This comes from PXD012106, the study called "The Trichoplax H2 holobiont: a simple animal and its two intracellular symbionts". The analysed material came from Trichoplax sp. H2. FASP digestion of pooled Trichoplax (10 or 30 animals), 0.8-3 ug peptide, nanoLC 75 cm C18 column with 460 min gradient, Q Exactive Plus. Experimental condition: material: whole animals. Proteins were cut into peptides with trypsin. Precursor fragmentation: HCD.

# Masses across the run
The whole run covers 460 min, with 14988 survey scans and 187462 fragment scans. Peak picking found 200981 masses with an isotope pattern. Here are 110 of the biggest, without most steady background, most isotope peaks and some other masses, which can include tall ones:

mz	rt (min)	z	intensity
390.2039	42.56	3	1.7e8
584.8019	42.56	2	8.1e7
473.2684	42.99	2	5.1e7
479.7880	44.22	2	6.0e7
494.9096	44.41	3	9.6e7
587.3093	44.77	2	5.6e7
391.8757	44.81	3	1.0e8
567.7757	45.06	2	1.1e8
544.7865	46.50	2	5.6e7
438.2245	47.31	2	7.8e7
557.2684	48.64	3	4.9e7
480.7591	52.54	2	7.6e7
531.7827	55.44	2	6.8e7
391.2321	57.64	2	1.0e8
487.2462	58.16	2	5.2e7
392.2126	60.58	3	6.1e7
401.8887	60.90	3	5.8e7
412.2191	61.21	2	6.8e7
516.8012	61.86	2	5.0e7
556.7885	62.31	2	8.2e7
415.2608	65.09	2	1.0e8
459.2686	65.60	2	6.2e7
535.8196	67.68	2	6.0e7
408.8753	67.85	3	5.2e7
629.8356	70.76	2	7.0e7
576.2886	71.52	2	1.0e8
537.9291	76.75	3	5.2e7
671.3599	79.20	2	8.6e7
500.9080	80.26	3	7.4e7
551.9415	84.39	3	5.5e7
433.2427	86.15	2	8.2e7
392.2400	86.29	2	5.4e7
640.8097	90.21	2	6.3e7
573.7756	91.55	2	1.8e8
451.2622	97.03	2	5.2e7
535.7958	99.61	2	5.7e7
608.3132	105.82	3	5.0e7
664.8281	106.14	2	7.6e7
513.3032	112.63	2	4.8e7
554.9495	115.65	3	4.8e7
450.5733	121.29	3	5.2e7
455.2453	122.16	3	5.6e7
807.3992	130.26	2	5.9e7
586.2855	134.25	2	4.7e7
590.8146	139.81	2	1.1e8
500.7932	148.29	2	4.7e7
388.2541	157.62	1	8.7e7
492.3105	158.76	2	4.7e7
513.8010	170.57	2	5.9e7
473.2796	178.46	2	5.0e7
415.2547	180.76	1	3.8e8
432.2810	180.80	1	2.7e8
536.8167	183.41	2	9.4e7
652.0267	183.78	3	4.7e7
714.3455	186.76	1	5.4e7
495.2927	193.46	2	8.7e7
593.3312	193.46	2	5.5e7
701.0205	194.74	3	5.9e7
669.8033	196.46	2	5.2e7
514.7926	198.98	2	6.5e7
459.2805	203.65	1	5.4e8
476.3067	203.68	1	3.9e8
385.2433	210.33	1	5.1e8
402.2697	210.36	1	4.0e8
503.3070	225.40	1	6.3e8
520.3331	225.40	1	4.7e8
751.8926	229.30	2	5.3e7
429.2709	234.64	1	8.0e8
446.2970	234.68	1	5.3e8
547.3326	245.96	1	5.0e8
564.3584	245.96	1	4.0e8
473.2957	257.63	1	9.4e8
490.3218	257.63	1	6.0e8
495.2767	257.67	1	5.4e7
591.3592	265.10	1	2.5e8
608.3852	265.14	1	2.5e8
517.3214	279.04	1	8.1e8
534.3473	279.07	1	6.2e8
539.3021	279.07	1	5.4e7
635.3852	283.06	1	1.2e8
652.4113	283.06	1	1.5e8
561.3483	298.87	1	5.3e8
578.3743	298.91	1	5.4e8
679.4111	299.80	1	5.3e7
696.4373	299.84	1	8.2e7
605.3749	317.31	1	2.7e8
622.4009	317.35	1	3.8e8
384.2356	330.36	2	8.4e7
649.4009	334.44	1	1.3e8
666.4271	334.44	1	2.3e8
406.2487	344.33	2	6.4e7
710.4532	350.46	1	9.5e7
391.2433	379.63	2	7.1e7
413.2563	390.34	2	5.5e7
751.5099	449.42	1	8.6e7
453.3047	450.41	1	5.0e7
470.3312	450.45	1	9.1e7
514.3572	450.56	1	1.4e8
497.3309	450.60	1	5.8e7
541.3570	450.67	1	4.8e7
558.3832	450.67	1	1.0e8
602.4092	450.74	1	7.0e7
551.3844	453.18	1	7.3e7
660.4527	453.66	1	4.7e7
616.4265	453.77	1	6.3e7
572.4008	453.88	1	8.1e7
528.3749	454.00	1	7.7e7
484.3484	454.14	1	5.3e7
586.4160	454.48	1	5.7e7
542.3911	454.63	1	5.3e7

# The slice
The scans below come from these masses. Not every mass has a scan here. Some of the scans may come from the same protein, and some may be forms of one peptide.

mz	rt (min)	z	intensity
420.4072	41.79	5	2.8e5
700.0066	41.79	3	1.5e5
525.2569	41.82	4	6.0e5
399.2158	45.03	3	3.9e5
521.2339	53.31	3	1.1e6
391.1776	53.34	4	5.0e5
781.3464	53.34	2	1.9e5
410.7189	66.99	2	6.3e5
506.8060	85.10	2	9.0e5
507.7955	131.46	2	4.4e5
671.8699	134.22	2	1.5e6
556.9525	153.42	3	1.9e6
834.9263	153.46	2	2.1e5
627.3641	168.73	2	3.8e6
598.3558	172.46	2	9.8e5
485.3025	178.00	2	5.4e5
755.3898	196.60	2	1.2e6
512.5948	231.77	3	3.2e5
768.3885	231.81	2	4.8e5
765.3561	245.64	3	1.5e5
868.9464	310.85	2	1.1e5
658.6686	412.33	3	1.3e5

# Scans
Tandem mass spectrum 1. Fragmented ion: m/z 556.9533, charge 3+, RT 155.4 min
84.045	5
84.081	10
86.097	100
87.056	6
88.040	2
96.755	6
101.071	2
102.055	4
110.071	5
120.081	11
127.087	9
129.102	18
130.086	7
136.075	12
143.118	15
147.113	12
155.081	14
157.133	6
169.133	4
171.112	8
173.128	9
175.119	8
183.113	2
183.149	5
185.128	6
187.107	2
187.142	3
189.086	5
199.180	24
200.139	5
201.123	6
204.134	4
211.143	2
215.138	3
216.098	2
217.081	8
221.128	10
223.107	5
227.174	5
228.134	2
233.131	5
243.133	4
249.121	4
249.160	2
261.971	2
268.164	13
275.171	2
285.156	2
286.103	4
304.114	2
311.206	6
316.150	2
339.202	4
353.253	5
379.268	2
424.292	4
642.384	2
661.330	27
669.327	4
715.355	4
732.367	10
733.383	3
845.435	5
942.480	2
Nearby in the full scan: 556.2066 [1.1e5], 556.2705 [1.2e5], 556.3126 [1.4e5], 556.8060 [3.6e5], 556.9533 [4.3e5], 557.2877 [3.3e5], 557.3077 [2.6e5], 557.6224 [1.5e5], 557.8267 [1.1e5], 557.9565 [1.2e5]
Candidate sequences:
  LLSESLDELHQEAGK (90%)
Source protein: Eukaryotic translation initiation factor 3 subunit H (TRIADDRAFT_37963, B3S1H3, Trichoplax adhaerens)
Peak assignments:
147.113	y1
204.134	y2
275.171	y3
669.327	y6
227.174	b2
129.102	y1-H2O
130.086	y1-NH3
187.107	y2-NH3
199.180	a2
286.103	int. SES-H2O
304.114	int. SES
316.150	int. SLD
84.045	immonium E-H2O
84.081	immonium K-NH3
86.097	immonium L/I
88.040	immonium D
101.071	immonium Q
102.055	immonium E
110.071	immonium H

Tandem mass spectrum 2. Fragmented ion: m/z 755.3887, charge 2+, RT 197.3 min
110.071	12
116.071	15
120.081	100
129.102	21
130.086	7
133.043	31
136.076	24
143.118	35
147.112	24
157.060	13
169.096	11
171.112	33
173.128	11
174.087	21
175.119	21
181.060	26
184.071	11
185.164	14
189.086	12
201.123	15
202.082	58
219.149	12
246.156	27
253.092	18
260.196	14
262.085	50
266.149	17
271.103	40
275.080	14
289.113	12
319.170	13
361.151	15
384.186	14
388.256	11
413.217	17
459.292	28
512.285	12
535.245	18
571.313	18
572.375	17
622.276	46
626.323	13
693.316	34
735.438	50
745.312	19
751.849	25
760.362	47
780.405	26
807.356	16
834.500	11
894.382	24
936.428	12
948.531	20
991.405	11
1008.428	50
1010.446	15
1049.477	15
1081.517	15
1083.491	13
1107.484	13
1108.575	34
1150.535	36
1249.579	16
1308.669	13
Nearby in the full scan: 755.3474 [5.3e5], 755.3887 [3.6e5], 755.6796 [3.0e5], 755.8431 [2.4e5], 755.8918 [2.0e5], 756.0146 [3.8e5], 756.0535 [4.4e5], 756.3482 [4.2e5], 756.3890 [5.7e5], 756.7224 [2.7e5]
Candidate sequences:
  NSSLC(cam)NVYLAQLK (99%)
Source protein: Eukaryotic translation initiation factor 3 subunit H (TRIADDRAFT_37963, B3S1H3, Trichoplax adhaerens)
Peak assignments:
147.112	y1
260.196	y2
388.256	y3
459.292	y4
572.375	y5
735.438	y6
834.500	y7
1108.575	y9
202.082	b2
289.113	b3
129.102	y1-H2O
130.086	y1-NH3
184.071	b2-H2O
271.103	b3-H2O
384.186	b4-H2O
174.087	a2
361.151	int. SLC(cam)
133.043	immonium C(cam)
136.076	immonium Y
Apparently also in the isolation window: AVADDC(cam)LPPAFVNSNASSESGR (3+), giving b2 171.112, y1 175.119, y3 319.170, y5 535.245, y6 622.276, y7 693.316, b7 745.312, y8 807.356, y9 894.382, y10 1008.428

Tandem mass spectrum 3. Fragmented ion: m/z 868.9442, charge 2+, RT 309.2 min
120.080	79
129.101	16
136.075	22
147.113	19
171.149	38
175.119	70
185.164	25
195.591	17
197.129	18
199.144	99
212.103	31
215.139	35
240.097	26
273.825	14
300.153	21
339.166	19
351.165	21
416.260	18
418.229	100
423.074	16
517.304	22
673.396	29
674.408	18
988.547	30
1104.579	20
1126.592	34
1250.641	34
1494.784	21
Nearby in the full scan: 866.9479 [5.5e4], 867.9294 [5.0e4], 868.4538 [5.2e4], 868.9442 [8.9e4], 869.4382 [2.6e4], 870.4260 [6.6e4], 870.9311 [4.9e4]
Candidate sequences: none found

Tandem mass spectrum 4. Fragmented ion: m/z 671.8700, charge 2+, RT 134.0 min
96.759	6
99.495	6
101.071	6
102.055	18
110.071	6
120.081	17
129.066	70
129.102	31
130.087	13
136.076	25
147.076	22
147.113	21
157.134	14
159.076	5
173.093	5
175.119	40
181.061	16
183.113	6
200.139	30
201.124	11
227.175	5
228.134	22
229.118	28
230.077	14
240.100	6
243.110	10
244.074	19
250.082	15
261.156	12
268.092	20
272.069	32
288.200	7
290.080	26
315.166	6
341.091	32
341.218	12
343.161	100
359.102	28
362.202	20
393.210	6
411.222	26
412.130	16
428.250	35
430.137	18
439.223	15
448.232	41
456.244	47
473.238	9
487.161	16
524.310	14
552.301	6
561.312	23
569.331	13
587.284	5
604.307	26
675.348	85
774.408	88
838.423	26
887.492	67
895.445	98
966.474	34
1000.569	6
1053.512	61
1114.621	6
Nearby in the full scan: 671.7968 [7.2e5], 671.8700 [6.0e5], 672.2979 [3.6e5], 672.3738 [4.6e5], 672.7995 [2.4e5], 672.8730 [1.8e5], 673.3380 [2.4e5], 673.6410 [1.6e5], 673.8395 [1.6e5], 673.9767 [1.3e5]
Candidate sequences:
  LDNLLVANQTNK (99%)
Source protein: Eukaryotic translation initiation factor 3 subunit H (TRIADDRAFT_37963, B3S1H3, Trichoplax adhaerens)
Peak assignments:
147.113	y1
261.156	y2
362.202	y3
604.307	y5
675.348	y6
774.408	y7
887.492	y8
1000.569	y9
1114.621	y10
229.118	b2
343.161	b3
456.244	b4
569.331	b5
129.102	y1-H2O
130.087	y1-NH3
473.238	y4-NH3
587.284	y5-NH3
439.223	b4-NH3
552.301	b5-NH3
201.124	a2
315.166	a3
428.250	a4
341.218	int. NLL
101.071	immonium Q
Apparently also in the isolation window: EC(cam)SAGYNLC(cam)LR (2+), giving y1 175.119, y2 288.200, b2 290.080, y3 448.232, y6 838.423, y7 895.445, y9 1053.512

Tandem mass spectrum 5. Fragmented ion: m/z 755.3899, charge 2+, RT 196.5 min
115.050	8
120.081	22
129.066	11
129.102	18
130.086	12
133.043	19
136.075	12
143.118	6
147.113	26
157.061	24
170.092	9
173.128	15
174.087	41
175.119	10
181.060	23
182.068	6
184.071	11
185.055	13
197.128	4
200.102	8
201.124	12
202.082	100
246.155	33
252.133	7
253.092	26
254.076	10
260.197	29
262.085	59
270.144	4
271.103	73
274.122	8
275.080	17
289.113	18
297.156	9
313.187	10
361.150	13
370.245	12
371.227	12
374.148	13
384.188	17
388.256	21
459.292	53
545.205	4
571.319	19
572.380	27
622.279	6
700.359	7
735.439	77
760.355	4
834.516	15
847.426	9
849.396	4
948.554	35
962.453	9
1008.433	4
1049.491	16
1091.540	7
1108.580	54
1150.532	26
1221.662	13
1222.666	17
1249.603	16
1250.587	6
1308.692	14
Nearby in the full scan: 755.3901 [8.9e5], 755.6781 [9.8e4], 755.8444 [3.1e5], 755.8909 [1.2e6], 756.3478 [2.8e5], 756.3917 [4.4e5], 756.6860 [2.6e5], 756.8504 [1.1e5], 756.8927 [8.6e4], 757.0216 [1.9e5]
Same precursor as scan 2. Recurring here: scan 2's y1, y2, y3, y4, y5, y6, y7 and y9.
Candidate sequences:
  NSSLC(cam)NVYLAQLK (99%)
Source protein: Eukaryotic translation initiation factor 3 subunit H (TRIADDRAFT_37963, B3S1H3, Trichoplax adhaerens)
Peak assignments:
147.113	y1
260.197	y2
388.256	y3
459.292	y4
572.380	y5
735.439	y6
834.516	y7
948.554	y8
1108.580	y9
1221.662	y10
1308.692	y11
202.082	b2
289.113	b3
1250.587	b11
129.102	y1-H2O
130.086	y1-NH3
370.245	y3-H2O
371.227	y3-NH3
184.071	b2-H2O
185.055	b2-NH3
271.103	b3-H2O
384.188	b4-H2O
545.205	b5-NH3
174.087	a2
173.128	int. SL-CO
200.102	int. AQ
201.124	int. SL
274.122	int. LC(cam)
275.080	int. C(cam)N
313.187	int. LAQ
374.148	int. C(cam)NV
133.043	immonium C(cam)
136.075	immonium Y
1222.666	y10 iso1
Apparently also in the isolation window: NM(ox)VTSDFEPLDAR (2+), giving y1 175.119, y2 246.155, b2 262.085, y5 571.319, y6 700.359, y7 847.426, y8 962.453, y9 1049.491, y10 1150.532, y11 1249.603

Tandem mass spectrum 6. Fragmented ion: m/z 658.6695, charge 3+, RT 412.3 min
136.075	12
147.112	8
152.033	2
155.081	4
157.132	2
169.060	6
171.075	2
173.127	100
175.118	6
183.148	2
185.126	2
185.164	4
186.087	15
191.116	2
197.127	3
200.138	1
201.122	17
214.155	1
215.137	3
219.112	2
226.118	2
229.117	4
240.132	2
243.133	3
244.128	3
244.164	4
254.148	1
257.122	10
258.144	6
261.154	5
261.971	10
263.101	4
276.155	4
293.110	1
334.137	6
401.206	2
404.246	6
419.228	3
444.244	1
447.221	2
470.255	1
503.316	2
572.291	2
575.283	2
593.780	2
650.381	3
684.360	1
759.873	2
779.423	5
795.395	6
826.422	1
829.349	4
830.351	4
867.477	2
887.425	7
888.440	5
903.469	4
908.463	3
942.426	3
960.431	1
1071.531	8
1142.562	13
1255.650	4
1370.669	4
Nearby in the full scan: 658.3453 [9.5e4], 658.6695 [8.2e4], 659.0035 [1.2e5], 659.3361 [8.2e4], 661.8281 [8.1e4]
Candidate sequences:
  SIGQAFDIAYEEFVKEK (99%)
Source protein: PDZ domain-containing protein (TRIADDRAFT_23199, B3RSN9, Trichoplax adhaerens)
Peak assignments:
147.112	y1
276.155	y2
404.246	y3
503.316	y4
650.381	y5
779.423	y6
908.463	y7
1071.531	y8
1142.562	y9
1255.650	y10
1370.669	y11
887.425	y15++
201.122	b2
258.144	b3
903.469	b9
240.132	b3-H2O
173.127	a2
157.132	int. IA-CO
185.126	int. IA
186.087	int. GQ
191.116	int. AF-CO
219.112	int. AF
229.117	int. DI
257.122	int. GQA
263.101	int. FD
293.110	int. YE
334.137	int. AFD
447.221	int. AFDI
136.075	immonium Y

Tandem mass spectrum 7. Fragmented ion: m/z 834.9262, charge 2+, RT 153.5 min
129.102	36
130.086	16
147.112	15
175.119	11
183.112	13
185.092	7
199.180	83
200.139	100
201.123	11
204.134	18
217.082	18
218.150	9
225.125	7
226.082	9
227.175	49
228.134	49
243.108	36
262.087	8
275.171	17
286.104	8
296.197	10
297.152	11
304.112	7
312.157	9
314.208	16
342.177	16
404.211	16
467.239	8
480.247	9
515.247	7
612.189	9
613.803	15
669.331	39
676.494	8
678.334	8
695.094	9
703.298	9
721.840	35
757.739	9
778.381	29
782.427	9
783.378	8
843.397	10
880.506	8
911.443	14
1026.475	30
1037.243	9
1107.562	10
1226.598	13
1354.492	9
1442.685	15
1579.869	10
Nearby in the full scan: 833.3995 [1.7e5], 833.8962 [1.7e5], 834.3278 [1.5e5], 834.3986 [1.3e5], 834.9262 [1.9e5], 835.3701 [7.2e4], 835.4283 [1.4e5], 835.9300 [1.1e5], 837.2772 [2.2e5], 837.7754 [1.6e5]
Same neutral mass as scan 1, in a different charge state, but 2 min earlier. The peaks in common include scan 1's b2, y1, y2, y3 and y6.
Candidate sequences:
  LLSESLDELHQEAGK (99%)
Source protein: Eukaryotic translation initiation factor 3 subunit H (TRIADDRAFT_37963, B3S1H3, Trichoplax adhaerens)
Peak assignments:
147.112	y1
204.134	y2
275.171	y3
404.211	y4
669.331	y6
1026.475	y9
1226.598	y11
613.803	y11++
678.334	y12++
1442.685	y13
721.840	y13++
778.381	y14++
227.175	b2
314.208	b3
129.102	y1-H2O
130.086	y1-NH3
515.247	y5-NH3
296.197	b3-H2O
199.180	a2
183.112	int. LS-H2O
201.123	int. LS
217.082	int. SE
286.104	int. SES-H2O
304.112	int. SES

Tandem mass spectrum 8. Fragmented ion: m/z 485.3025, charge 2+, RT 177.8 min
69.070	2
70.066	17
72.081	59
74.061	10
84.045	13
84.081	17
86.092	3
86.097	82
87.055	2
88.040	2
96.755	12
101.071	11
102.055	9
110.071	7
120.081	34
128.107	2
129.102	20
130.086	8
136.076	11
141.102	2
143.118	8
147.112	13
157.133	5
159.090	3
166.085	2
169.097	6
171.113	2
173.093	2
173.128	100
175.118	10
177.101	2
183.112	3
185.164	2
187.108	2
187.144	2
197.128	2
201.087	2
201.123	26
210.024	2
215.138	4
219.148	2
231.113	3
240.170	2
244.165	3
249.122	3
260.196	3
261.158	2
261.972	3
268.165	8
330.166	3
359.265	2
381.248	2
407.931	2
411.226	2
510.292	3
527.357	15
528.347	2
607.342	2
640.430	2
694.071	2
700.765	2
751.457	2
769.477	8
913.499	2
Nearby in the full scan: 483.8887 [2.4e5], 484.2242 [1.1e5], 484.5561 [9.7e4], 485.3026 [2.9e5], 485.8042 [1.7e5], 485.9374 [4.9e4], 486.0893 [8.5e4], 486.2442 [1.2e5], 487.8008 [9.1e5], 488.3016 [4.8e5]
Candidate sequences:
  TVELPAVIK (99%)
Source protein: BRO1 domain-containing protein (TRIADDRAFT_55599, B3RVC0, Trichoplax adhaerens)
Peak assignments:
147.112	y1
260.196	y2
359.265	y3
527.357	y5
640.430	y6
769.477	y7
201.123	b2
330.166	b3
129.102	y1-H2O
130.086	y1-NH3
183.112	b2-H2O
74.061	a1
173.128	a2
141.102	int. PA-CO
143.118	int. AV-CO
169.097	int. PA
171.113	int. AV
268.165	int. PAV
381.248	int. LPAV
411.226	int. ELPA
70.066	immonium P
72.081	immonium V
84.045	immonium E-H2O
84.081	immonium K-NH3
86.097	immonium L/I
102.055	immonium E

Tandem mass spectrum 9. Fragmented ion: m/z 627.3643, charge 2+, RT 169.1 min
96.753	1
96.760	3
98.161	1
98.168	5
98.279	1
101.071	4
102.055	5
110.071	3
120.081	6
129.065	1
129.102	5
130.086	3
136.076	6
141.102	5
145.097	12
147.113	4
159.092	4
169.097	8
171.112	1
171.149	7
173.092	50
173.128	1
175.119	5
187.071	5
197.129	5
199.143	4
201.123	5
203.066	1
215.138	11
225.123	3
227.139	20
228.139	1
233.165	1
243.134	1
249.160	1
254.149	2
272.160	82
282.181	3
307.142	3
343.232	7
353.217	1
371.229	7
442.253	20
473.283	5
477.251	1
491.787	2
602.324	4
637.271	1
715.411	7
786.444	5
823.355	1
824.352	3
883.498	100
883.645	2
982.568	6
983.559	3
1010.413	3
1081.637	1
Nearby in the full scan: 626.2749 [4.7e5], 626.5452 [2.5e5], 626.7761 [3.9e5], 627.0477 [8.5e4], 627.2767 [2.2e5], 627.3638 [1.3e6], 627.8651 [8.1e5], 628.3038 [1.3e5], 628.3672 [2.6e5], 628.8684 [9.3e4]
Candidate sequences: no confident match

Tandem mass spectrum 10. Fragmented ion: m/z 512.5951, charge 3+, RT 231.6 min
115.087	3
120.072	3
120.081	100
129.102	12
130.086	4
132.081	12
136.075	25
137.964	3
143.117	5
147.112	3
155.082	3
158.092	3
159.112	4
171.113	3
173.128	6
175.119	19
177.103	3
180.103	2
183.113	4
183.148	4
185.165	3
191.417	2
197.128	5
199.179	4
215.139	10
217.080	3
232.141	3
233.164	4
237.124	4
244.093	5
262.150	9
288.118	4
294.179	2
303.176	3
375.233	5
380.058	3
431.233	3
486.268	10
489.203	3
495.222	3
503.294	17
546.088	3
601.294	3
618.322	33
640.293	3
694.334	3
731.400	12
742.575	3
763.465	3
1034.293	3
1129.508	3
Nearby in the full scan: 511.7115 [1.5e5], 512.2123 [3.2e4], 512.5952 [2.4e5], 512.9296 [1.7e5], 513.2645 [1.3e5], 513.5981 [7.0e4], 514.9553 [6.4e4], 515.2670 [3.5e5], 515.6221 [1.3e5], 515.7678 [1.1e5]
Candidate sequences:
  IESEAAGFLDQISR (99%)
Source protein: Proteasome activator PA28 C-terminal domain-containing protein (TRIADDRAFT_22387, B3RQI2, Trichoplax adhaerens)
Peak assignments:
175.119	y1
262.150	y2
375.233	y3
503.294	y4
618.322	y5
731.400	y6
601.294	b6
158.092	y1-NH3
486.268	y4-NH3
431.233	y7-NH3++
640.293	b7-H2O
215.139	a2
217.080	int. ES
244.093	int. DQ
288.118	int. SEA
120.081	immonium F

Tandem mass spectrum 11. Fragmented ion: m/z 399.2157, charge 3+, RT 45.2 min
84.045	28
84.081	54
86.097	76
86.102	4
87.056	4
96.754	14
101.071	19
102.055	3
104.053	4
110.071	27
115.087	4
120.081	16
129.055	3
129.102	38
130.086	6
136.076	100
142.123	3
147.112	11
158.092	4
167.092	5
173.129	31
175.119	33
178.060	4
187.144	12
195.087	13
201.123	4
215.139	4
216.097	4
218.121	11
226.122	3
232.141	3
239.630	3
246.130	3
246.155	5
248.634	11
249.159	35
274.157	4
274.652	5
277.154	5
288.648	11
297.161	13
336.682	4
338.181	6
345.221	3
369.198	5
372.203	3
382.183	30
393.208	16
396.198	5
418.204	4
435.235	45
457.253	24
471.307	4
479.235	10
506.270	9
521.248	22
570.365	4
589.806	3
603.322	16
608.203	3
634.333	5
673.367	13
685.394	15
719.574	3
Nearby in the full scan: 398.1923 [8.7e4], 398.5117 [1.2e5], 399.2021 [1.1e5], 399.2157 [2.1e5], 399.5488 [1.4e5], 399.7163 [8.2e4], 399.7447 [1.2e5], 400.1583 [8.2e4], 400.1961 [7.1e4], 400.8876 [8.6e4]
Candidate sequences:
  QNRPPPAPYR (99%)
Source protein: Eukaryotic translation initiation factor 3 subunit H (TRIADDRAFT_37963, B3S1H3, Trichoplax adhaerens)
Peak assignments:
175.119	y1
338.181	y2
435.235	y3
218.121	y3++
506.270	y4
603.322	y5
248.634	b4++
297.161	b5++
158.092	y1-NH3
418.204	y3-NH3
382.183	b3-NH3
479.235	b4-NH3
239.630	b4-H2O++
288.648	b5-NH3++
336.682	b6-H2O++
372.203	b7-H2O++
101.071	a1
393.208	p-H2O+++
84.045	immonium Q-NH3
87.056	immonium N
136.076	immonium Y

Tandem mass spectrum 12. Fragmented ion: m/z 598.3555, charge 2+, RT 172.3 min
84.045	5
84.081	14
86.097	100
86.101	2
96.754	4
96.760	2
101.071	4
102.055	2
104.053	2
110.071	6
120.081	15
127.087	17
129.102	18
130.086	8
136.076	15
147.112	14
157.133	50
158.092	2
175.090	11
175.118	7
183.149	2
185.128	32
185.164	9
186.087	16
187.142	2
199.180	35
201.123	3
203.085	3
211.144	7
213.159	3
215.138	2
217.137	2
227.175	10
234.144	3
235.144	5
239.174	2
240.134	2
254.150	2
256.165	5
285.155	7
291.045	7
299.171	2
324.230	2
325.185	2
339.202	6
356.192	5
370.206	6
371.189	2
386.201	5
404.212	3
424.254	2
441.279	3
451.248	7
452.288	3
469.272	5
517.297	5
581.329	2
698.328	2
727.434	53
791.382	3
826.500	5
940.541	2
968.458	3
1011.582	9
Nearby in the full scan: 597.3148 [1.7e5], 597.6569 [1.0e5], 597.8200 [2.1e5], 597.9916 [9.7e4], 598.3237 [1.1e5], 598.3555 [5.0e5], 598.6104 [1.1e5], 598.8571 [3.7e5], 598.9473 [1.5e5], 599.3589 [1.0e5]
Candidate sequences:
  AIANVPLIQEK (99%)
Source protein: Crooked neck-like protein 1 (TRIADDRAFT_33203, B3SCA0, Trichoplax adhaerens)
Peak assignments:
147.112	y1
404.212	y3
517.297	y4
727.434	y6
826.500	y7
940.541	y8
1011.582	y9
185.128	b2
256.165	b3
370.206	b4
469.272	b5
129.102	y1-H2O
130.086	y1-NH3
386.201	y3-H2O
157.133	a2
441.279	a5
158.092	int. AN-CO
183.149	int. PL-CO
186.087	int. AN
199.180	int. LI-CO
211.144	int. PL
227.175	int. LI
285.155	int. ANV
299.171	int. IAN
324.230	int. PLI
371.189	int. IQE
424.254	int. NVPL
452.288	int. PLIQ
581.329	int. PLIQE
84.045	immonium E-H2O
84.081	immonium K-NH3
86.097	immonium L/I
101.071	immonium Q
102.055	immonium E

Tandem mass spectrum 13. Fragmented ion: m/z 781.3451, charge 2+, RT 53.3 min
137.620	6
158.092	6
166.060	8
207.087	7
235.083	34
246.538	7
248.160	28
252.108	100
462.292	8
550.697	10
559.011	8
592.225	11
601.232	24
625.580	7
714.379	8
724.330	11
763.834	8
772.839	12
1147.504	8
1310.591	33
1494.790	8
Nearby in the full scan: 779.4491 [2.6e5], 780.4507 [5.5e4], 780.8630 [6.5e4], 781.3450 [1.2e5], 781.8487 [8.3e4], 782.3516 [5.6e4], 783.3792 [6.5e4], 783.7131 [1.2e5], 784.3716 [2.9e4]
Candidate sequences:
  NHYC(cam)C(cam)LHDTITK (99%)
Source protein: Proteasome activator PA28 C-terminal domain-containing protein (TRIADDRAFT_22387, B3RQI2, Trichoplax adhaerens)
Peak assignments:
248.160	y2
462.292	y4
714.379	y6
1147.504	y9
1310.591	y10
724.330	y11++
252.108	b2
550.697	b8++
601.232	b9++
235.083	b2-NH3
592.225	b9-H2O++
772.839	p-NH3++

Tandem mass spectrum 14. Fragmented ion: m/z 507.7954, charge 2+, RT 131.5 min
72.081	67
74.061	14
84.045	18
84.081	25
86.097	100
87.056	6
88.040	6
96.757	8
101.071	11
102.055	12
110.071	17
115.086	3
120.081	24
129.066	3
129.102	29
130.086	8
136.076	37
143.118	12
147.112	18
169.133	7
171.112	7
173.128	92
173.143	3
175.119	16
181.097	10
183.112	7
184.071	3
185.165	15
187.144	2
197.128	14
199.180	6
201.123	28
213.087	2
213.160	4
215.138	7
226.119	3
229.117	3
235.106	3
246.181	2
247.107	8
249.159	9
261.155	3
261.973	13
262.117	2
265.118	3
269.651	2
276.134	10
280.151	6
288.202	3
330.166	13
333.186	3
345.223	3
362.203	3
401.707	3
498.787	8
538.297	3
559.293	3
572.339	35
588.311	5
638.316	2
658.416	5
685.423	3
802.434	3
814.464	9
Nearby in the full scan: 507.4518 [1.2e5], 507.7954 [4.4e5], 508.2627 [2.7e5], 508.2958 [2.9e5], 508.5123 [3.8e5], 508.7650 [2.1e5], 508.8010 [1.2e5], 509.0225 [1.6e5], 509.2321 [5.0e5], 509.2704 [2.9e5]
Candidate sequences:
  TVEIPLTNK (99%)
Source protein: BRO1 domain-containing protein (TRIADDRAFT_55599, B3RVC0, Trichoplax adhaerens)
Peak assignments:
147.112	y1
261.155	y2
362.203	y3
572.339	y5
685.423	y6
814.464	y7
201.123	b2
330.166	b3
129.102	y1-H2O
130.086	y1-NH3
183.112	b2-H2O
74.061	a1
173.128	a2
498.787	p-H2O++
187.144	int. LT-CO
197.128	int. LT-H2O
215.138	int. LT
229.117	int. VE
72.081	immonium V
84.045	immonium E-H2O
84.081	immonium K-NH3
86.097	immonium L/I
87.056	immonium N
102.055	immonium E

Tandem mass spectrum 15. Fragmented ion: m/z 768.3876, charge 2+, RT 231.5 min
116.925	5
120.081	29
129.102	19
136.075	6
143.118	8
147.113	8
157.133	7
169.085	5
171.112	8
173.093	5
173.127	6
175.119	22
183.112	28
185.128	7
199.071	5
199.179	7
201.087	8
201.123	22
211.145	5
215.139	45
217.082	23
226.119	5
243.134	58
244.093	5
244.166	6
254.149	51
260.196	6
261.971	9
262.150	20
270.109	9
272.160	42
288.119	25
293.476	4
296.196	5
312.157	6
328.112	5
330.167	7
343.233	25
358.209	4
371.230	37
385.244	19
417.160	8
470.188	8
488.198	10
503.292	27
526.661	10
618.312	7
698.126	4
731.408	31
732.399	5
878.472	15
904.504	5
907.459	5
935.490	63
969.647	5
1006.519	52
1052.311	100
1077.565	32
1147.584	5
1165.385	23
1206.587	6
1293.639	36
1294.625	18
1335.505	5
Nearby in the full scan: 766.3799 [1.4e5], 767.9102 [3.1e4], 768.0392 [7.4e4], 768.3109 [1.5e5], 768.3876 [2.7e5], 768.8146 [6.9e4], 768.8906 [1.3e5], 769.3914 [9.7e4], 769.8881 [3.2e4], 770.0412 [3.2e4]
The same neutral mass as scan 10, in a different charge state and at about the same time. Shared peaks include scan 10's y1, y2, y4, y5 and y6.
Candidate sequences:
  IESEAAGFLDQISR (99%)
Source protein: Proteasome activator PA28 C-terminal domain-containing protein (TRIADDRAFT_22387, B3RQI2, Trichoplax adhaerens)
Peak assignments:
175.119	y1
262.150	y2
503.292	y4
618.312	y5
731.408	y6
878.472	y7
935.490	y8
1006.519	y9
1077.565	y10
1293.639	y12
243.134	b2
330.167	b3
358.209	y3-NH3
312.157	b3-H2O
215.139	a2
173.093	int. EA-CO
173.127	int. IS-CO
183.112	int. IS-H2O
199.071	int. ES-H2O
201.087	int. EA
201.123	int. IS
217.082	int. ES
244.093	int. DQ
270.109	int. SEA-H2O
288.119	int. SEA
417.160	int. ESEA
120.081	immonium F

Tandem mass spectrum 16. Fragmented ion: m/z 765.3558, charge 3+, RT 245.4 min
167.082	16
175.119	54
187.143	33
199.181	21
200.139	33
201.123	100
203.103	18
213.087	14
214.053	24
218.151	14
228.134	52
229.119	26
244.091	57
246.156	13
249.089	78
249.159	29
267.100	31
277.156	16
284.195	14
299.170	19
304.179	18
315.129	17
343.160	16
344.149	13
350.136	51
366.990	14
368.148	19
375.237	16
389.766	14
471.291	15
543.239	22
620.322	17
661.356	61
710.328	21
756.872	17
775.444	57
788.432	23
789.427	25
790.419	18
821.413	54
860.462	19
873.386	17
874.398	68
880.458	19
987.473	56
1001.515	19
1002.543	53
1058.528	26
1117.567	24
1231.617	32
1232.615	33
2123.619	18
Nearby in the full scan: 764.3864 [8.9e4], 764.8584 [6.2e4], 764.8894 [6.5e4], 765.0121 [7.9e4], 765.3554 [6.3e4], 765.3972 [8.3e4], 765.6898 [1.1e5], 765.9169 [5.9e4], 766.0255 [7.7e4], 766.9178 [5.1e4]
Candidate sequences: no reliable match

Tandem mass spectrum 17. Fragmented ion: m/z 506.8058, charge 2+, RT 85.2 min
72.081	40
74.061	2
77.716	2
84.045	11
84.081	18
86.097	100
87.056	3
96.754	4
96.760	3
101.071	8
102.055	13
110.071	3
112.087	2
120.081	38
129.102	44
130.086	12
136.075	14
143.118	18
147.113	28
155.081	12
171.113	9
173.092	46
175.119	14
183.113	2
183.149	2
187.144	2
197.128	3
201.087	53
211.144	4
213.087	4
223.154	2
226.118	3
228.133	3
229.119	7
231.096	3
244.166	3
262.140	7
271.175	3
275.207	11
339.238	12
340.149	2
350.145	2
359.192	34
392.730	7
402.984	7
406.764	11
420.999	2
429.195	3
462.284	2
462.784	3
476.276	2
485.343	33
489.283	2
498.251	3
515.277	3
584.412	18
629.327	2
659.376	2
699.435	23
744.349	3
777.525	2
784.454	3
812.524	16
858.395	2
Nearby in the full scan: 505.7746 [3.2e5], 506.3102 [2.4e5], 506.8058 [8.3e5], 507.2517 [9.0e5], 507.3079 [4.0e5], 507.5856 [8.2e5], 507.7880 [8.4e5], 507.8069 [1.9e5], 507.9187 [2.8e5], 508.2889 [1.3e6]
Candidate sequences:
  AEIDVPIKK (99%)
Source protein: Eukaryotic translation initiation factor 3 subunit H (TRIADDRAFT_37963, B3S1H3, Trichoplax adhaerens)
Peak assignments:
147.113	y1
275.207	y2
485.343	y4
584.412	y5
699.435	y6
812.524	y7
406.764	y7++
201.087	b2
429.195	b4
129.102	y1-H2O
130.086	y1-NH3
462.284	y8-H2O++
173.092	a2
183.149	int. PI-CO
197.128	int. VP
211.144	int. PI
229.119	int. ID
339.238	int. PIK
72.081	immonium V
84.045	immonium E-H2O
84.081	immonium K-NH3
86.097	immonium L/I
102.055	immonium E
462.784	y8-H2O++ iso1

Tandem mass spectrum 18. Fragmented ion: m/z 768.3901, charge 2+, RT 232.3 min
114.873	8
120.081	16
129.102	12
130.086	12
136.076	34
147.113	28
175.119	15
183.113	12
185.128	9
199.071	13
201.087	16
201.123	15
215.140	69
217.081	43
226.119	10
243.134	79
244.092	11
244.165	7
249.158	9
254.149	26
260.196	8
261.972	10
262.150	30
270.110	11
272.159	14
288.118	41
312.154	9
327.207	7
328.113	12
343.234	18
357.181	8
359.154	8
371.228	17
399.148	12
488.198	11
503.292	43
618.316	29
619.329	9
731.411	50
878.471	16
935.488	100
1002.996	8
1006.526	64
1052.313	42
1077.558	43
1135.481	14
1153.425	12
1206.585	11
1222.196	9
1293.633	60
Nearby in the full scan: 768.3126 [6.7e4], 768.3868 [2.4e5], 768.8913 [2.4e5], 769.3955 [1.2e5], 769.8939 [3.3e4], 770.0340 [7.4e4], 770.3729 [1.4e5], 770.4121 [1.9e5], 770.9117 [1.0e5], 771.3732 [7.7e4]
Same neutral mass as scan 10, in a different charge state. Recurring here: that scan's y1, y2, y4, y5 and y6.
Candidate sequences:
  IESEAAGFLDQISR (99%)
Source protein: Proteasome activator PA28 C-terminal domain-containing protein (TRIADDRAFT_22387, B3RQI2, Trichoplax adhaerens)
Peak assignments:
175.119	y1
262.150	y2
503.292	y4
618.316	y5
731.411	y6
878.471	y7
935.488	y8
1006.526	y9
1077.558	y10
1293.633	y12
243.134	b2
312.154	b3-H2O
215.140	a2
183.113	int. IS-H2O
199.071	int. ES-H2O
201.087	int. EA
201.123	int. IS
217.081	int. ES
244.092	int. DQ
270.110	int. SEA-H2O
288.118	int. SEA
359.154	int. SEAA
120.081	immonium F

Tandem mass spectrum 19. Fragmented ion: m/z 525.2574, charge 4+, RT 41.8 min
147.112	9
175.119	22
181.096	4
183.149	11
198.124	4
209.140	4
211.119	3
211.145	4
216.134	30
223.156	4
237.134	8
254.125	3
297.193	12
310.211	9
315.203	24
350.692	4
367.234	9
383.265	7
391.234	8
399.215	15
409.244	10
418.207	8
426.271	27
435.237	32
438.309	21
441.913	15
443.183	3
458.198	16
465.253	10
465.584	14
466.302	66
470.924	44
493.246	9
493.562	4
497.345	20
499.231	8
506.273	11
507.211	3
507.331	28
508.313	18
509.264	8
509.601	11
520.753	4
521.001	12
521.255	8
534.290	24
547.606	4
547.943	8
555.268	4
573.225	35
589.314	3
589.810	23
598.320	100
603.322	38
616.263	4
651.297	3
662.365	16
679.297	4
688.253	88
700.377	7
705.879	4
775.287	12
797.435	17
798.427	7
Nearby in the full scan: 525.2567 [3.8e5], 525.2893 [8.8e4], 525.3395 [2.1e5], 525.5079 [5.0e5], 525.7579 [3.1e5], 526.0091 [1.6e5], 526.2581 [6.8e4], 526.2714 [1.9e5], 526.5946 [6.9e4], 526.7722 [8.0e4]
Compared with scan 11, the neutral mass is about 902.38 Da heavier. Shared peaks include scan 11's y1, y3, y4 and y5.
Candidate sequences:
  ARDDDDSKQNRPPPAPYR (99%)
Source protein: Eukaryotic translation initiation factor 3 subunit H (TRIADDRAFT_37963, B3S1H3, Trichoplax adhaerens)
Peak assignments:
175.119	y1
435.237	y3
506.273	y4
603.322	y5
700.377	y6
350.692	y6++
797.435	y7
399.215	y7++
534.290	y9++
598.320	y10++
662.365	y11++
441.913	y11+++
705.879	y12++
470.924	y12+++
509.264	y13+++
547.606	y14+++
458.198	b4
573.225	b5
688.253	b6
775.287	b7
651.297	b11++
499.231	b13+++
555.268	b15+++
418.207	y3-NH3
589.810	y10-NH3++
211.119	b2-NH3
443.183	b8-H2O++
507.211	b9-H2O++
520.753	p-H2O++++
521.001	p-NH3++++
198.124	int. SK-H2O
216.134	int. SK
465.253	int. NRPP
509.601	y13+++ iso1
521.255	p-NH3++++ iso1

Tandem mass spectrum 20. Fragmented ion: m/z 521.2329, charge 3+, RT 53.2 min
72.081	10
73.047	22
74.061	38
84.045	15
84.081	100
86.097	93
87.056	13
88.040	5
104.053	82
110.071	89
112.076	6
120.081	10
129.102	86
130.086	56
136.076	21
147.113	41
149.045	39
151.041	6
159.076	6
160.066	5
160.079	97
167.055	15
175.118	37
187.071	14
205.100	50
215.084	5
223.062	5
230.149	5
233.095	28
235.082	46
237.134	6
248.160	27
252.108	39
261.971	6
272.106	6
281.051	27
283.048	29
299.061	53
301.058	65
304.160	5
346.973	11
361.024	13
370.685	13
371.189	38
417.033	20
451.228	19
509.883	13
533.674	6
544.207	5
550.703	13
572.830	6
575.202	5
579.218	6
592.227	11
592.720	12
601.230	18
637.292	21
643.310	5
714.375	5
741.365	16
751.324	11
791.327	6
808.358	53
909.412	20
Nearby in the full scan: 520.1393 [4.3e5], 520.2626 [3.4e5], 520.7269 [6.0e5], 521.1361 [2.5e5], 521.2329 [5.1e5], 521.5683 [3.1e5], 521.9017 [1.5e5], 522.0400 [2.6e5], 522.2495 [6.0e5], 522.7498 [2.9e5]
The same neutral mass as scan 13, in a different charge state and at about the same time. The peaks in common include that scan's b2, b8++, b9++, y2 and y6.
Candidate sequences:
  NHYC(cam)C(cam)LHDTITK (99%)
Source protein: Proteasome activator PA28 C-terminal domain-containing protein (TRIADDRAFT_22387, B3RQI2, Trichoplax adhaerens)
Peak assignments:
147.113	y1
74.061	y1++
248.160	y2
714.375	y6
252.108	b2
575.202	b4
550.703	b8++
601.230	b9++
129.102	y1-H2O
130.086	y1-NH3
230.149	y2-H2O
235.082	b2-NH3
592.227	b9-H2O++
592.720	b9-NH3++
87.056	a1
84.081	immonium K-NH3
86.097	immonium L/I
88.040	immonium D
110.071	immonium H
136.076	immonium Y

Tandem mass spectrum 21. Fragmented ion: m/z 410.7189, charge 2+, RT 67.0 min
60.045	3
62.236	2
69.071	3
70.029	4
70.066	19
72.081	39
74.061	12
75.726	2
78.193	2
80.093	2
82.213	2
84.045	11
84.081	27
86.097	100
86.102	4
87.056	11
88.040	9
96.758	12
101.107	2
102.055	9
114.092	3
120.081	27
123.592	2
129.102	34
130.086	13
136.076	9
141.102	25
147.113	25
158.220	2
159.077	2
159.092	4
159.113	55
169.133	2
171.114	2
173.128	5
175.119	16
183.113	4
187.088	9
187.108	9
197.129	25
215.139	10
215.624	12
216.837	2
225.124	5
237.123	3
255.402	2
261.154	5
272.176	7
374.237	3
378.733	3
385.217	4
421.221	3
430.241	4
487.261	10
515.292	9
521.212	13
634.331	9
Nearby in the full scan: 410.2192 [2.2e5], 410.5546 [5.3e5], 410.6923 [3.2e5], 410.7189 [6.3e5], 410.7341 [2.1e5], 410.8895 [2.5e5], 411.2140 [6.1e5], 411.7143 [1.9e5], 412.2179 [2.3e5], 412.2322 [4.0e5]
Candidate sequences:
  SVFGPGTR (60%)
Source protein: Uncharacterized protein (TRIADDRAFT_60324, B3S7W9, Trichoplax adhaerens), if the peptide is right
Peak assignments:
175.119	y1
430.241	y4
215.624	y4++
487.261	y5
634.331	y6
187.108	b2
60.045	a1
159.113	a2
70.066	immonium P
72.081	immonium V
74.061	immonium T
120.081	immonium F

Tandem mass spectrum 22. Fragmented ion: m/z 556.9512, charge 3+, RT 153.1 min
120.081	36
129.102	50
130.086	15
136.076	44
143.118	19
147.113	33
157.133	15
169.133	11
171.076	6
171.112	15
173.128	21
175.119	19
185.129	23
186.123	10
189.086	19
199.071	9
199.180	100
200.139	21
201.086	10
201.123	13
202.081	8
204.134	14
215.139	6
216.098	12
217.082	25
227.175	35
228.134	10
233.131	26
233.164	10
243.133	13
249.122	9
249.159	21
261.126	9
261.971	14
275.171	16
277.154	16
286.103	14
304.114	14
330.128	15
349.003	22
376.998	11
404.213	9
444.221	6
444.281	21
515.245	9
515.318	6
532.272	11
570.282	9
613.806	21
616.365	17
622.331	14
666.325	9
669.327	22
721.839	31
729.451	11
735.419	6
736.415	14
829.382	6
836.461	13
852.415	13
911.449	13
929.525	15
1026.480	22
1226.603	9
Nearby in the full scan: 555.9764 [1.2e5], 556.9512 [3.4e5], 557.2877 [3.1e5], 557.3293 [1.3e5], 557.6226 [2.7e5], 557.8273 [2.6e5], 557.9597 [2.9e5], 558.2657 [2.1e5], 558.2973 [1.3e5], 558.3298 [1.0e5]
Same neutral mass as scan 7, in a different charge state and at about the same time. Recurring here: scan 7's y2, y3, y4, y6, y9, y11, y11++ and y13++.
Candidate sequences:
  LLSESLDELHQEAGK (99%)
Source protein: Eukaryotic translation initiation factor 3 subunit H (TRIADDRAFT_37963, B3S1H3, Trichoplax adhaerens)
Peak assignments:
147.113	y1
204.134	y2
275.171	y3
404.213	y4
532.272	y5
669.327	y6
911.449	y8
1026.480	y9
570.282	y10++
1226.603	y11
613.806	y11++
721.839	y13++
227.175	b2
129.102	y1-H2O
130.086	y1-NH3
186.123	y2-H2O
515.245	y5-NH3
199.180	a2
286.103	int. SES-H2O
304.114	int. SES

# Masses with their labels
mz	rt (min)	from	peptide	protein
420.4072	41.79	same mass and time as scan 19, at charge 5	ARDDDDSKQNRPPPAPYR	Eukaryotic translation initiation factor 3 subunit H (B3S1H3)
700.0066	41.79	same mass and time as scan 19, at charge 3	ARDDDDSKQNRPPPAPYR	Eukaryotic translation initiation factor 3 subunit H (B3S1H3)
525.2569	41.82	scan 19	ARDDDDSKQNRPPPAPYR	Eukaryotic translation initiation factor 3 subunit H (B3S1H3)
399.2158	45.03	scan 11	QNRPPPAPYR	Eukaryotic translation initiation factor 3 subunit H (B3S1H3)
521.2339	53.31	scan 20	NHYC(cam)C(cam)LHDTITK	Proteasome activator PA28 C-terminal domain-containing protein (B3RQI2)
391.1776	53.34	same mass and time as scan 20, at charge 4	NHYC(cam)C(cam)LHDTITK	Proteasome activator PA28 C-terminal domain-containing protein (B3RQI2)
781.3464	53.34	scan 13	NHYC(cam)C(cam)LHDTITK	Proteasome activator PA28 C-terminal domain-containing protein (B3RQI2)
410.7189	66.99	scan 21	SVFGPGTR (uncertain)	Uncharacterized protein (B3S7W9), if the peptide is right
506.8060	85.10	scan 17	AEIDVPIKK	Eukaryotic translation initiation factor 3 subunit H (B3S1H3)
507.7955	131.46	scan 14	TVEIPLTNK	BRO1 domain-containing protein (B3RVC0)
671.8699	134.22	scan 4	LDNLLVANQTNK	Eukaryotic translation initiation factor 3 subunit H (B3S1H3)
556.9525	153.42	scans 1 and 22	LLSESLDELHQEAGK	Eukaryotic translation initiation factor 3 subunit H (B3S1H3)
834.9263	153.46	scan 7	LLSESLDELHQEAGK	Eukaryotic translation initiation factor 3 subunit H (B3S1H3)
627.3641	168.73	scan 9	unlabelled	-
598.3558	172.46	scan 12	AIANVPLIQEK	Crooked neck-like protein 1 (B3SCA0)
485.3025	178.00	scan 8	TVELPAVIK	BRO1 domain-containing protein (B3RVC0)
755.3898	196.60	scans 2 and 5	NSSLC(cam)NVYLAQLK	Eukaryotic translation initiation factor 3 subunit H (B3S1H3)
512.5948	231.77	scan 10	IESEAAGFLDQISR	Proteasome activator PA28 C-terminal domain-containing protein (B3RQI2)
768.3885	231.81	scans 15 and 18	IESEAAGFLDQISR	Proteasome activator PA28 C-terminal domain-containing protein (B3RQI2)
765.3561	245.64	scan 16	unlabelled	-
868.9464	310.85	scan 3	unlabelled	-
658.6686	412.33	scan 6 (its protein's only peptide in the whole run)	SIGQAFDIAYEEFVKEK	PDZ domain-containing protein (B3RSN9) (rests on one peptide)

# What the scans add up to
- Scans 1, 2, 4, 5, 7, 11, 17, 19 and 22: 6 peptides of Eukaryotic translation initiation factor 3 subunit H (TRIADDRAFT_37963, B3S1H3, Trichoplax adhaerens). These scans cover residues 4-12, 183-195, 220-234 and 262-291 of its 318 residues.
- Scans 8 and 14: 2 peptides of BRO1 domain-containing protein (TRIADDRAFT_55599, B3RVC0, Trichoplax adhaerens). These scans cover residues 534-542 and 649-657 of its 1023 residues.
- Scans 10, 13, 15, 18 and 20: 2 peptides of Proteasome activator PA28 C-terminal domain-containing protein (TRIADDRAFT_22387, B3RQI2, Trichoplax adhaerens). These scans cover residues 60-73 and 118-129 of its 146 residues.